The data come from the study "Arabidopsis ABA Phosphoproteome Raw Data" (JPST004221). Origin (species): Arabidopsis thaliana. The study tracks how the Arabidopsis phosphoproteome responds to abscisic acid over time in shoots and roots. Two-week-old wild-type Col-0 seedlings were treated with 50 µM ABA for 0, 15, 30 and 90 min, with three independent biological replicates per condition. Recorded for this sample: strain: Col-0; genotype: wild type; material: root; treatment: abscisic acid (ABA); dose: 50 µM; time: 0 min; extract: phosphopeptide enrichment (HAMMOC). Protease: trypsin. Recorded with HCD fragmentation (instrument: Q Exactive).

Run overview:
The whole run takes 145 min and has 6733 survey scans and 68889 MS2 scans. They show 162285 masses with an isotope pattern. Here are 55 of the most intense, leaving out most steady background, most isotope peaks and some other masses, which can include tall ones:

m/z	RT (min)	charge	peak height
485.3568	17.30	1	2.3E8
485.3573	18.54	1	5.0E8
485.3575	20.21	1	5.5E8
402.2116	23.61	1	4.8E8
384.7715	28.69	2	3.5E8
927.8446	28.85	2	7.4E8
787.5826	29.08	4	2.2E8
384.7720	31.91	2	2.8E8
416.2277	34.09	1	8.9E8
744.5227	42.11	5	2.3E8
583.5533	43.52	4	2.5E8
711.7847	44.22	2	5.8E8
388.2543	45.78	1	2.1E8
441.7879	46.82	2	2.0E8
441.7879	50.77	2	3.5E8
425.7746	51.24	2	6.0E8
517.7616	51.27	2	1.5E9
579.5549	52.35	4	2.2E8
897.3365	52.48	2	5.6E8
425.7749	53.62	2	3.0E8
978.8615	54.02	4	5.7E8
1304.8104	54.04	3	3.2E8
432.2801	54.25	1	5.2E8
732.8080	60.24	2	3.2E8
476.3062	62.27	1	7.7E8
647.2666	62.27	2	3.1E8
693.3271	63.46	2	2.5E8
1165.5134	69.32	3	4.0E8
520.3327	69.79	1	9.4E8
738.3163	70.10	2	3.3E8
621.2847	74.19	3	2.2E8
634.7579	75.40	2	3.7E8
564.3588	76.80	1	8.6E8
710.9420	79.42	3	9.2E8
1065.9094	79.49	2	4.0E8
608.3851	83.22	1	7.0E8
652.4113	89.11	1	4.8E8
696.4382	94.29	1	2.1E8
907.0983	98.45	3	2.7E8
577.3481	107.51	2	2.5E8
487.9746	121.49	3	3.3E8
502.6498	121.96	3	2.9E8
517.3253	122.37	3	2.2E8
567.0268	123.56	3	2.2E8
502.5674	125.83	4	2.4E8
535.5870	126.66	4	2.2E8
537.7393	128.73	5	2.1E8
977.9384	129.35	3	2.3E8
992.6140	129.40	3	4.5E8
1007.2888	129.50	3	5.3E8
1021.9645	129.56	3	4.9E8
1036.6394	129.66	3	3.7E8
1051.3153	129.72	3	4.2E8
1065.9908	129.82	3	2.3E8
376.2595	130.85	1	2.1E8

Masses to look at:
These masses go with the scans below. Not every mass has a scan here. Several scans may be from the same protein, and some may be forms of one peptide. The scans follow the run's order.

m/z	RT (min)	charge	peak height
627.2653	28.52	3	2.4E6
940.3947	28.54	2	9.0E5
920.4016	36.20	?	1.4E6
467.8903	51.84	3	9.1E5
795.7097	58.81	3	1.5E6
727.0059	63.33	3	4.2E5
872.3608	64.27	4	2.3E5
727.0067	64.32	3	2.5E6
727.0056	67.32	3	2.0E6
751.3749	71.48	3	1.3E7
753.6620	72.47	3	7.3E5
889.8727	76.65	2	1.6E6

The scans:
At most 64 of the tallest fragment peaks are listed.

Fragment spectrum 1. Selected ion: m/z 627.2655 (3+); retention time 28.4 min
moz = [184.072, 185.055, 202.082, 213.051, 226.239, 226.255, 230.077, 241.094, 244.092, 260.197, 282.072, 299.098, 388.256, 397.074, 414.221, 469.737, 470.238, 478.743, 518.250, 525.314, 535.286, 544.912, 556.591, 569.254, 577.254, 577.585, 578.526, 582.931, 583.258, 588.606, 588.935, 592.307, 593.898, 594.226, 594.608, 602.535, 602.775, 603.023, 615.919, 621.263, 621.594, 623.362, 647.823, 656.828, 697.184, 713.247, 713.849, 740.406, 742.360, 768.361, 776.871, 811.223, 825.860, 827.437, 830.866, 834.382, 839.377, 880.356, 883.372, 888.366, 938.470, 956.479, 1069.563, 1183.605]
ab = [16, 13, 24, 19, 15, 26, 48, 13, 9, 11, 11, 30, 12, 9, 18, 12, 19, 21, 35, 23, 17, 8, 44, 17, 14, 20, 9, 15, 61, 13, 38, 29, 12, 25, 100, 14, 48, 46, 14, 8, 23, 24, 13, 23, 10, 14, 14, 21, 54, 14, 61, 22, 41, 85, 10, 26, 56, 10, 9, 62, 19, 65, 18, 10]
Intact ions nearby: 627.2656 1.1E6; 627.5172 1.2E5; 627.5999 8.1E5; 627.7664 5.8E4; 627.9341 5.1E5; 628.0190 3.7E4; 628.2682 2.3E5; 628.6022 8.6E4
Best match: NDS(+79.97)GNENIESSQHQLK - near certain
Marked peaks:
202.082	a2
213.051	b2-NH3
230.077	b2
244.092	int NE
260.197	y2
299.098	b3-H3PO4
388.256	y3
397.074	b3
414.221	y7 2+
469.737	y8-H2O 2+
478.743	y8 2+
525.314	y4
535.286	y9 2+
592.307	y10 2+
594.608	parent-H3PO4 3+
621.263	parent-H2O 3+
621.594	parent-NH3 3+
647.823	y11-H2O 2+
656.828	y11 2+
697.184	b6
713.247	b7-H3PO4
713.849	y12 2+
740.406	y6
742.360	y13 2+
776.871	y14-H3PO4 2+
811.223	b7
825.860	y14 2+
827.437	y7
834.382	y15-H3PO4 2+
883.372	y15 2+
938.470	y8-H2O
956.479	y8
1069.563	y9
1183.605	y10

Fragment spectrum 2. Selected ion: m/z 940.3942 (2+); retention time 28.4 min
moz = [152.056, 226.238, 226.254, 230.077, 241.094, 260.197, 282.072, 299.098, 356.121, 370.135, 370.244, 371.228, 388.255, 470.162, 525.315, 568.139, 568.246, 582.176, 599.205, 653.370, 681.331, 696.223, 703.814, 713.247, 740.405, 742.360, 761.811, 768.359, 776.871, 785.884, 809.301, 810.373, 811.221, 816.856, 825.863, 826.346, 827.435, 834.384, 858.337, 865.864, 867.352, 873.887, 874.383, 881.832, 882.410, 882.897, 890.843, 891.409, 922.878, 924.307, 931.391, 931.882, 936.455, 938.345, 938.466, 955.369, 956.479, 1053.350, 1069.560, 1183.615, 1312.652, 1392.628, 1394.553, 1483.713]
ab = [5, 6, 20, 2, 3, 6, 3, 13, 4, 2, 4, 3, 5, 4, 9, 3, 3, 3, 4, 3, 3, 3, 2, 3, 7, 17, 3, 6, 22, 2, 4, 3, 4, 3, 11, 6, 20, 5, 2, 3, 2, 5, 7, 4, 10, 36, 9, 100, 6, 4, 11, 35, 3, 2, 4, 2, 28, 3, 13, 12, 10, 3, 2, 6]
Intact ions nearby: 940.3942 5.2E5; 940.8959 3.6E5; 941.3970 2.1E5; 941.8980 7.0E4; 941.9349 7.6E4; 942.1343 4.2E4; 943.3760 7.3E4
Same neutral mass as scan 1, in a different charge state and at about the same time. The peaks in common include that scan's y4, y6, y7, y8, y9, y10, y13 2+ and y14 2+.
Best match: NDS(+79.97)GNENIESSQHQLK - near certain
Marked peaks:
230.077	b2
260.197	y2
299.098	b3-H3PO4
356.121	b4-H3PO4
370.244	y3-H2O
371.228	y3-NH3
388.255	y3
470.162	b5-H3PO4
525.315	y4
568.139	b5
599.205	b6-H3PO4
653.370	y5
713.247	b7-H3PO4
740.405	y6
742.360	y13 2+
761.811	b14-H3PO4 2+
776.871	y14-H3PO4 2+
811.221	b7
816.856	y14-H2O 2+
825.863	y14 2+
827.435	y7
834.384	y15-H3PO4 2+
858.337	b15-H2O 2+
867.352	b15 2+
891.409	parent-H3PO4 2+
924.307	b8
931.391	parent-H2O 2+
931.882	parent-NH3 2+
938.466	y8-H2O
955.369	b9-H3PO4
956.479	y8
1053.350	b9
1069.560	y9
1183.615	y10
1312.652	y11
1394.553	b13-H3PO4
1483.713	y13

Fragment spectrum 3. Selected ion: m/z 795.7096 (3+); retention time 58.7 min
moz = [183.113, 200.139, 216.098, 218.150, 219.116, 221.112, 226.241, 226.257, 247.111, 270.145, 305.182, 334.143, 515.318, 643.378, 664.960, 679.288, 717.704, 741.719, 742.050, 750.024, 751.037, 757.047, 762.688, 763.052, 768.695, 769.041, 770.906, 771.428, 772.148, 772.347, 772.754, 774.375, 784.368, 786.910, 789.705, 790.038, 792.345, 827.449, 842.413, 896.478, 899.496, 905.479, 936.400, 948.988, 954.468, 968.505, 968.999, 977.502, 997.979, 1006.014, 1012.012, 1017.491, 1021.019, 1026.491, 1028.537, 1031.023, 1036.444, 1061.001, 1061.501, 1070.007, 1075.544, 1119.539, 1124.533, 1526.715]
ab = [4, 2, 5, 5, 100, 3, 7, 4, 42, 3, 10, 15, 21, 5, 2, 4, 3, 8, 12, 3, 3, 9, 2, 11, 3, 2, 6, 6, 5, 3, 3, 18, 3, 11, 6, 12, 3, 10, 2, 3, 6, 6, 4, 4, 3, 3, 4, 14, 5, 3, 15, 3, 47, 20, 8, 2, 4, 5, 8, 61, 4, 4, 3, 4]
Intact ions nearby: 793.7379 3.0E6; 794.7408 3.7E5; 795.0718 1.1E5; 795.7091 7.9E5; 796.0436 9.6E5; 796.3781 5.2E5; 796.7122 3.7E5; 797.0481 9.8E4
Best match: M(+15.99)VSGSS(+79.97)SLREQVEQQQPLSAK - toss-up; alternatively M(+15.99)VSGSSS(+79.97)LREQVEQQQPLSAK - toss-up
The doubt is over which residue is modified.
Marked peaks (first sequence):
183.113	b2-CH4SO
200.139	y2-H2O
218.150	y2
219.116	a2
247.111	b2
270.145	b3-CH4SO
305.182	y3
334.143	b3
515.318	y5
643.378	y6
679.288	b12 2+
763.052	parent-H3PO4 3+
770.906	y13 2+
774.375	parent-CH4SO 3+
789.705	parent-H2O 3+
790.038	parent-NH3 3+
827.449	y14 2+
899.496	y8
905.479	y16-H3PO4 2+
948.988	y17-H3PO4 2+
954.468	y16 2+
977.502	y18-H3PO4 2+
997.979	y17 2+
1017.491	y18-H2O 2+
1021.019	y19-H3PO4 2+
1026.491	y18 2+
1028.537	y9
1061.001	y19-H2O 2+
1061.501	y19-NH3 2+
1070.007	y19 2+
1119.539	y20 2+

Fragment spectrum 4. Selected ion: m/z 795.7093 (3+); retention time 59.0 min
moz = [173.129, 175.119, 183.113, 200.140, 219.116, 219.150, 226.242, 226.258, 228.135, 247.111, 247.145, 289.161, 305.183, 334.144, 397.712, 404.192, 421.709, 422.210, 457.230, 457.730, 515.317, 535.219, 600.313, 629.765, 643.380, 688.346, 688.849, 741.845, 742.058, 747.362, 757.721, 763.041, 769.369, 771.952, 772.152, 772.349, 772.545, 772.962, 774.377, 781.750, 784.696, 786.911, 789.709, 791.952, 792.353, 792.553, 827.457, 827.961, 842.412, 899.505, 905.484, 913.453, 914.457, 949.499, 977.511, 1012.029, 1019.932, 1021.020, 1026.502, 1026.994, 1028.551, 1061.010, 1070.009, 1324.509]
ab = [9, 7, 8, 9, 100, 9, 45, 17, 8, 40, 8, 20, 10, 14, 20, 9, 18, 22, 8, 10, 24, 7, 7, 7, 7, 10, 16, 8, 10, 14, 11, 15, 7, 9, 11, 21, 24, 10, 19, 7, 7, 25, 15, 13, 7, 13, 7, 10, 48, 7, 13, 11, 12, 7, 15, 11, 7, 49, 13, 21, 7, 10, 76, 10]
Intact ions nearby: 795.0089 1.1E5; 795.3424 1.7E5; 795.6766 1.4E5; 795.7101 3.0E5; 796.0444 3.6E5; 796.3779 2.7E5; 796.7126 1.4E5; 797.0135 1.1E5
Best match: M(+15.99)VSGSS(+79.97)SLREQVEQQQPLSAK - toss-up; alternatively M(+15.99)VSGSSS(+79.97)LREQVEQQQPLSAK - toss-up
The doubt is over which residue is modified.
Marked peaks (first sequence):
183.113	b2-CH4SO
200.140	y2-H2O
219.116	a2
228.135	int QV
247.111	b2
305.183	y3
334.144	b3
515.317	y5
629.765	b11 2+
643.380	y6
763.041	parent-H3PO4 3+
774.377	parent-CH4SO 3+
789.709	parent-H2O 3+
827.457	y14 2+
827.961	y14 2+ iso1
899.505	y8
905.484	y16-H3PO4 2+
977.511	y18-H3PO4 2+
1021.020	y19-H3PO4 2+
1026.502	y18 2+
1028.551	y9
1061.010	y19-H2O 2+
1070.009	y19 2+
Likely interfering peptide: YGQDAC(+57.02)NVGDEGGFAPNVQDNR (3+, m/z 795.01): y1 175.119, y2 289.161, y3 404.192, b5 535.219, y7 842.412, y8 913.453

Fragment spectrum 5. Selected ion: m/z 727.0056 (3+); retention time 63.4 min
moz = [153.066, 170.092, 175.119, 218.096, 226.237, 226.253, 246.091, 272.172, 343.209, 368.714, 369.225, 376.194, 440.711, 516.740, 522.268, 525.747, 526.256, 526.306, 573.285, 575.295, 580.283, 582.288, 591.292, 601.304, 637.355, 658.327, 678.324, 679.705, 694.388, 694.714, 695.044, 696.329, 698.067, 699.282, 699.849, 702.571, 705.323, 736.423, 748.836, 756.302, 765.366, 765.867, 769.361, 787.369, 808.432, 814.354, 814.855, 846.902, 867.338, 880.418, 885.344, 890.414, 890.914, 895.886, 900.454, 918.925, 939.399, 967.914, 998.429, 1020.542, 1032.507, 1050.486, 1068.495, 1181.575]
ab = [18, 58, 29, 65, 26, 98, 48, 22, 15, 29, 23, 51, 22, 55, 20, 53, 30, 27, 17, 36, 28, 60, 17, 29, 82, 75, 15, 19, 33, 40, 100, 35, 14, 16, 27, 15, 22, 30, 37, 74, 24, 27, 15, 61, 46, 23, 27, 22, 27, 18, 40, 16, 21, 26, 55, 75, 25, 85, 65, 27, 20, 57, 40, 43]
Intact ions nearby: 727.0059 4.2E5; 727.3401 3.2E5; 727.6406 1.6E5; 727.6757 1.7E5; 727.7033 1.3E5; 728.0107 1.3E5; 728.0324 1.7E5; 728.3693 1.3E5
Best match: HEGVVSSPSSTILEGGS(+79.97)VSNR - very likely
Marked peaks:
175.119	y1
376.194	y3
440.711	b9 2+
522.268	b5
525.747	b11-H2O 2+
582.288	b12-H2O 2+
591.292	b12 2+
601.304	y6-H3PO4
658.327	y7-H3PO4
678.324	b7-H2O
696.329	b7
699.282	y6
756.302	y7
787.369	y8-H3PO4
867.338	y8-H2O
880.418	b9
885.344	y8
900.454	y9-H3PO4
998.429	y9
1050.486	b11-H2O
1068.495	b11
1181.575	b12

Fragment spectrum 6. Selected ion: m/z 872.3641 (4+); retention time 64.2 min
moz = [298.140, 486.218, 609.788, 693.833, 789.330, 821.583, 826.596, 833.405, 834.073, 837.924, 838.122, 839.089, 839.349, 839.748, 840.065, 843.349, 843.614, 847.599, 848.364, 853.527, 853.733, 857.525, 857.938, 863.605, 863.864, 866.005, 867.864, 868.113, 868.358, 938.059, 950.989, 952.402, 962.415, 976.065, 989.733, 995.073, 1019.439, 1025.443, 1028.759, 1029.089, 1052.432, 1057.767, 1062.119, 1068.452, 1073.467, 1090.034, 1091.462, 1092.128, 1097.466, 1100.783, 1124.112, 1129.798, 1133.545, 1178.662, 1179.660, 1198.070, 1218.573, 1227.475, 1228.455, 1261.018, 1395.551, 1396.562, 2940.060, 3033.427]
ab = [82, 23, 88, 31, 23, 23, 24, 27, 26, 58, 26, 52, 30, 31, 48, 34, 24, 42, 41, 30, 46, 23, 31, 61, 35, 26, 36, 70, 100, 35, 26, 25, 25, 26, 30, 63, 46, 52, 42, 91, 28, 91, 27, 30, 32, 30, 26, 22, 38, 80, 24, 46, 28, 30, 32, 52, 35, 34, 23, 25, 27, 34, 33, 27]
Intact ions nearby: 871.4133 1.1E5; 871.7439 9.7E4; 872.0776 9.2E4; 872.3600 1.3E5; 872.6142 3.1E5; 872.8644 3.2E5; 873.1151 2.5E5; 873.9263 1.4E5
Best match: VSESTGNY(+79.97)EEDMEIHEVHVNDAETSSQNQK - long shot; alternatively VSESTGNYEEDMEIHEVHVNDAETS(+79.97)SQNQK - long shot; alternatively VSESTGNYEEDMEIHEVHVNDAET(+79.97)SSQNQK - long shot; alternatively VSESTGNYEEDMEIHEVHVNDAETSS(+79.97)QNQK - long shot
The doubt is over which residue is modified.
Marked peaks (first sequence):
298.140	b3-H2O
486.218	b5-H2O
847.599	y29 4+
867.864	parent-H2O 4+
868.113	parent-NH3 4+
868.358	parent-NH3 4+ iso1
938.059	y23 3+
976.065	y24 3+
995.073	y25 3+
1028.759	y26 3+
1029.089	y26 3+ iso1
1057.767	y27 3+
1100.783	y28 3+
1129.798	y29 3+

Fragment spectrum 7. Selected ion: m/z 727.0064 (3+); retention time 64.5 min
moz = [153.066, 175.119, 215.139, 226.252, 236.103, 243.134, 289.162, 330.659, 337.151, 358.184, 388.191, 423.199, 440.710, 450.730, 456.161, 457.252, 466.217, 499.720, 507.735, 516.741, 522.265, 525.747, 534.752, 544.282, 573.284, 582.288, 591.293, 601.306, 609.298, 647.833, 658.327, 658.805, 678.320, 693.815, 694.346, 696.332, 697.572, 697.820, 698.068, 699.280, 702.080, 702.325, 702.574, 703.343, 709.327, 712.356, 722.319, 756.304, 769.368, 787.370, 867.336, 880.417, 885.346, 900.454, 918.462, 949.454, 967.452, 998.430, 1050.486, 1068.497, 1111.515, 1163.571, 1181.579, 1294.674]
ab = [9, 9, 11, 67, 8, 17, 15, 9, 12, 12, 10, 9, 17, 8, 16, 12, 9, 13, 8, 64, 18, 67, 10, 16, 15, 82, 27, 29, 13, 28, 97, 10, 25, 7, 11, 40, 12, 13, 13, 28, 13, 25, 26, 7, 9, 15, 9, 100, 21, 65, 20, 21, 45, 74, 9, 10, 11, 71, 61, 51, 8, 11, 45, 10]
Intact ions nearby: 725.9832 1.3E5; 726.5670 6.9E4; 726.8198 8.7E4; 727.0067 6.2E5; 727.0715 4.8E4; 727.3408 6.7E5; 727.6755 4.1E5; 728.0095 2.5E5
Same precursor as scan 5. A modification may sit on another residue here, which would move the fragments between the two sites. Shared peaks include scan 5's b11, b12, b12 2+, y1, y6, y7, y8 and y9.
Best match: HEGVVSSPSSTILEGGSVS(+79.97)NR - near certain
Marked peaks:
175.119	y1
215.139	int TI
243.134	int LE
289.162	y2
358.184	y3-H3PO4
388.191	b8-H2O 2+
423.199	b4
440.710	b9 2+
450.730	y9-H3PO4 2+
456.161	y3
457.252	y4-H3PO4
499.720	y9 2+
522.265	b5
525.747	b11-H2O 2+
534.752	b11 2+
544.282	y5-H3PO4
582.288	b12-H2O 2+
591.293	b12 2+
601.306	y6-H3PO4
609.298	b6
647.833	b13 2+
658.327	y7-H3PO4
678.320	b7-H2O
693.815	y13 2+
694.346	parent-H3PO4 3+
696.332	b7
699.280	y6
712.356	b14 2+
756.304	y7
787.370	y8-H3PO4
867.336	y8-H2O
880.417	b9
885.346	y8
900.454	y9-H3PO4
967.452	b10
998.430	y9
1050.486	b11-H2O
1068.497	b11
1111.515	y10
1163.571	b12-H2O
1181.579	b12
1294.674	b13

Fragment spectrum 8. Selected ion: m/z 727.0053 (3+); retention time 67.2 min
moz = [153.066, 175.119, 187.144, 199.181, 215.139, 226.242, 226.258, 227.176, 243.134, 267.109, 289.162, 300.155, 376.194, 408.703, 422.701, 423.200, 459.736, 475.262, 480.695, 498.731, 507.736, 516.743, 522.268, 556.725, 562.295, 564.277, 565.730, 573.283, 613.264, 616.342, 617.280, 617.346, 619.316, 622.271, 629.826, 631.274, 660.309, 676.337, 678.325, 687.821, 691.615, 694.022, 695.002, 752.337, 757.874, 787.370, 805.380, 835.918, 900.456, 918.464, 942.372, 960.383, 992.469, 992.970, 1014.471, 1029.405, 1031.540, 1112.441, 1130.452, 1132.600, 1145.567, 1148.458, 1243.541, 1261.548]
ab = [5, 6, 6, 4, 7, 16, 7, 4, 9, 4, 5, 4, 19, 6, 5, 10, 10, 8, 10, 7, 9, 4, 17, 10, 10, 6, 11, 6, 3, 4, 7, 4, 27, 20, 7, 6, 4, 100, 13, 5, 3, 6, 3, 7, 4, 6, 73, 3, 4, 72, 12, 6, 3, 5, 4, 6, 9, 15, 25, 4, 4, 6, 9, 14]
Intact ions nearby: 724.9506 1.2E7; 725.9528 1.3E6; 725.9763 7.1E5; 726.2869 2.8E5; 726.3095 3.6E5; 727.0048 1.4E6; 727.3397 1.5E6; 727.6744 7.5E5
The same precursor as scan 5, but 4 min later. A modification may sit on another residue here, which would move the fragments between the two sites. Shared peaks include scan 5's b5, y1 and y3.
Best match: HEGVVSS(+79.97)PSSTILEGGSVSNR - likely; alternatively HEGVVS(+79.97)SPSSTILEGGSVSNR - long shot
The doubt is over which residue is modified.
Marked peaks (first sequence):
175.119	y1
187.144	int TI-CO
199.181	int IL-CO
215.139	int TI
227.176	int IL
243.134	int LE
267.109	b2
289.162	y2
300.155	int LEG
376.194	y3
423.200	b4
459.736	y9 2+
475.262	y4
480.695	b9 2+
522.268	b5
562.295	y5
565.730	b11-H2O 2+
619.316	y6
622.271	b12-H2O 2+
631.274	b12 2+
676.337	y7
678.325	b7-H3PO4
687.821	b13 2+
752.337	b14 2+
787.370	y8-H2O
805.380	y8
900.456	y9-H2O
918.464	y9
942.372	b9-H2O
960.383	b9
1029.405	b10-H2O
1031.540	y10
1130.452	b11-H2O
1132.600	y11
1148.458	b11
1243.541	b12-H2O
1261.548	b12

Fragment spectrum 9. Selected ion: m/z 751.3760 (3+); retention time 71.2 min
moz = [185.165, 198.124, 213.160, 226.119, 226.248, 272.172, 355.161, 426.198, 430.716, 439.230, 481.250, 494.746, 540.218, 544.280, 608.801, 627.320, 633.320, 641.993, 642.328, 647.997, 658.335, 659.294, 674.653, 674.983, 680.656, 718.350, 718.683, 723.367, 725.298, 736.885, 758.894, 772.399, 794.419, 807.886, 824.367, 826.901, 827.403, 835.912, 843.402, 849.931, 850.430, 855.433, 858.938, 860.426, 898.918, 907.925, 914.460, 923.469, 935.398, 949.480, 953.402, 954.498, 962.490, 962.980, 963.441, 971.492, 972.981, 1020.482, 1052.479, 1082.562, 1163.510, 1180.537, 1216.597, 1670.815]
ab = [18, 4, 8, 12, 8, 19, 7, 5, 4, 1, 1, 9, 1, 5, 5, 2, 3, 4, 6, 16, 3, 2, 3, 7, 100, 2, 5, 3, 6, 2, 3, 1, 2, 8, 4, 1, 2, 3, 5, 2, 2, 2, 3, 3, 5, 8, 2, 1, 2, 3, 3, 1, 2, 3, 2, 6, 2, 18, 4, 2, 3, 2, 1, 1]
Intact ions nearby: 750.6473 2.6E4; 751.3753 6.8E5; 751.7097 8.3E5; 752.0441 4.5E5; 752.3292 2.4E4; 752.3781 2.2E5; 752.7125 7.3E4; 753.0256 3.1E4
Best match: VLPQEAPSLHQVEVGQTS(+79.97)PR - very likely; alternatively VLPQEAPSLHQVEVGQT(+79.97)SPR - long shot
The doubt is over which residue is modified.
Marked peaks (first sequence):
185.165	a2
213.160	b2
272.172	y2
355.161	int PQE
426.198	int PQEA
540.218	y4
627.320	y6-H3PO4
680.656	y18 3+
718.350	y19 3+
718.683	y19 3+ iso1
725.298	y6
758.894	y14-H3PO4 2+
794.419	y15-H3PO4 2+
807.886	y14 2+
824.367	y7
843.402	y15 2+
855.433	y8-H3PO4
858.938	y16-H3PO4 2+
898.918	y16-H2O 2+
907.925	y16 2+
935.398	y8-H2O
953.402	y8
954.498	y9-H3PO4
963.441	y17-NH3 2+
971.492	y18-H3PO4 2+
1020.482	y18 2+
1052.479	y9
1082.562	y10-H3PO4
1163.510	y10-NH3
1180.537	y10

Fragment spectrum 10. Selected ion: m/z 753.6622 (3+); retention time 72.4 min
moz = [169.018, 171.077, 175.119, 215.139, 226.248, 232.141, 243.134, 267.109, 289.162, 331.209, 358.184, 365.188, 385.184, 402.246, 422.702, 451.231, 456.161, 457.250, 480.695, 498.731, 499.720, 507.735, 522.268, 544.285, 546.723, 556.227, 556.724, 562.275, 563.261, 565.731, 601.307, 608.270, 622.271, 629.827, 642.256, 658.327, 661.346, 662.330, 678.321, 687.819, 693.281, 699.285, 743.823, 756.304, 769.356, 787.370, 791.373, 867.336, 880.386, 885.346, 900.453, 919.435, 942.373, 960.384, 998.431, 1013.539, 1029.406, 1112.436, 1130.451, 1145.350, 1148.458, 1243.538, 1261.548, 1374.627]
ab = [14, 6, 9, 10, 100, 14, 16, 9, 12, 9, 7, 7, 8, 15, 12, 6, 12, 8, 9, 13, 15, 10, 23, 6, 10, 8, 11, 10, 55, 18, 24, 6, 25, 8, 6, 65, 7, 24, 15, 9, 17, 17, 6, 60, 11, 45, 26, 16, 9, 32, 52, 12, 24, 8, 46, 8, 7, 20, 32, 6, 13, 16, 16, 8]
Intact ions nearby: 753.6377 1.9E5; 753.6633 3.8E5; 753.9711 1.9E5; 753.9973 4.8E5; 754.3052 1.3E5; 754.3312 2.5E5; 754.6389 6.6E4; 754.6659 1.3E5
Relative to scan 7, this peptide measures about 79.97 Da heavier. The peaks in common include scan 7's y1, y2, y3, y6, y7, y8, y9 and y9 2+. Shifted by that mass, divided by the ion's charge: that scan's b9 to 960.384, b9 2+ to 480.695, b11 to 1148.458, b12 to 1261.548, b13 to 1374.627.
Best match: HEGVVSS(+79.97)PSSTILEGGSVS(+79.97)NR - likely; alternatively HEGVVS(+79.97)SPSSTILEGGSVS(+79.97)NR - long shot
The doubt is over which residue is modified.
Marked peaks (first sequence):
175.119	y1
215.139	int TI
243.134	int LE
267.109	b2
289.162	y2
358.184	y3-H3PO4
456.161	y3
457.250	y4-H3PO4
480.695	b9 2+
499.720	y9 2+
522.268	b5
544.285	y5-H3PO4
565.731	b11-H2O 2+
601.307	y6-H3PO4
622.271	b12-H2O 2+
642.256	y5
658.327	y7-H3PO4
678.321	b7-H3PO4
687.819	b13 2+
699.285	y6
756.304	y7
787.370	y8-H3PO4
867.336	y8-H2O
885.346	y8
900.453	y9-H3PO4
919.435	y18-H3PO4 2+
942.373	b9-H2O
960.384	b9
998.431	y9
1013.539	y10-H3PO4
1029.406	b10-H2O
1130.451	b11-H2O
1148.458	b11
1243.538	b12-H2O
1261.548	b12
1374.627	b13

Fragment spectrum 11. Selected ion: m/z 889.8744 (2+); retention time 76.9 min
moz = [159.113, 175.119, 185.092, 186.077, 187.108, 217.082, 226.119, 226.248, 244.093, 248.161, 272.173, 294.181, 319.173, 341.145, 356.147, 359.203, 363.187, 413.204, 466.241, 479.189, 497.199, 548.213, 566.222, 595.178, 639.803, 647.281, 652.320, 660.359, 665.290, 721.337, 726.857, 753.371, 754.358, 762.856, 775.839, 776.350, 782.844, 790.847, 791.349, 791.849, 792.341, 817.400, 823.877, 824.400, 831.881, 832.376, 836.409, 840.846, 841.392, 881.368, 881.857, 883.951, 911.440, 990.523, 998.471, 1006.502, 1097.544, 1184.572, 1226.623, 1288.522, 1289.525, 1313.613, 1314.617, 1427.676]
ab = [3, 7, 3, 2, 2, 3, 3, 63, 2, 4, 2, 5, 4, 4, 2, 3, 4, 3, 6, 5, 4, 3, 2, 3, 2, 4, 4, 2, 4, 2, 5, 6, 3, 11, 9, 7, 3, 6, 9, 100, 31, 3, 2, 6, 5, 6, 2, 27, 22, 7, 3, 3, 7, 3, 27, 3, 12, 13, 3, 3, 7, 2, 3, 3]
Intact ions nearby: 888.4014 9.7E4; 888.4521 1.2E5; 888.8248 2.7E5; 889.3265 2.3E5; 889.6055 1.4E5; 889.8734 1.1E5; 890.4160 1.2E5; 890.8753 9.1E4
Best match: SS(+79.97)PNESVSSATWFSGR - toss-up; alternatively S(+79.97)SPNESVSSATWFSGR - toss-up
The doubt is over which residue is modified.
Marked peaks (first sequence):
175.119	y1
319.173	y3
341.145	int PNE
466.241	y4
497.199	b5-H3PO4
595.178	b5
652.320	y5
753.371	y6
762.856	y14 2+
824.400	y7
881.368	parent-NH3 2+
911.440	y8
998.471	y9
1097.544	y10
1184.572	y11
1313.613	y12
1314.617	y12 iso1

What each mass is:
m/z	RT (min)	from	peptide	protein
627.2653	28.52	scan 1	NDS(+79.97)GNENIESSQHQLK	TADA
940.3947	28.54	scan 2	NDS(+79.97)GNENIESSQHQLK	TADA
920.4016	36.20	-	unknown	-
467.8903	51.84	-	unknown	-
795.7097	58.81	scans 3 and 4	M(+15.99)VSGSS(+79.97)SLREQVEQQQPLSAK (site uncertain)	TADA
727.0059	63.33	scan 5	HEGVVSSPSSTILEGGS(+79.97)VSNR	TADA
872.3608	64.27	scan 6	VSESTGNY(+79.97)EEDMEIHEVHVNDAETSSQNQK (only a guess)	TADA, if the peptide is right
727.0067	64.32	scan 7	HEGVVSSPSSTILEGGSVS(+79.97)NR	TADA
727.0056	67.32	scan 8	HEGVVSS(+79.97)PSSTILEGGSVSNR (site uncertain)	TADA
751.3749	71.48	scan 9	VLPQEAPSLHQVEVGQTS(+79.97)PR (site uncertain)	TADA
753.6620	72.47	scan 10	HEGVVSS(+79.97)PSSTILEGGSVS(+79.97)NR (site uncertain)	TADA
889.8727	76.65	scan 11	SS(+79.97)PNESVSSATWFSGR (site uncertain)	TADA

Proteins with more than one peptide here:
- Scans 1, 2, 3, 4, 5, 7, 8, 9, 10 and 11: 5 peptides of tRNA(adenine(34)) deaminase, chloroplastic (TADA, Q9S7I0). These scans cover residues 416-431, 852-867, 882-901, 919-939 and 1043-1063 of its 1307 residues. Scan 6 may belong here too.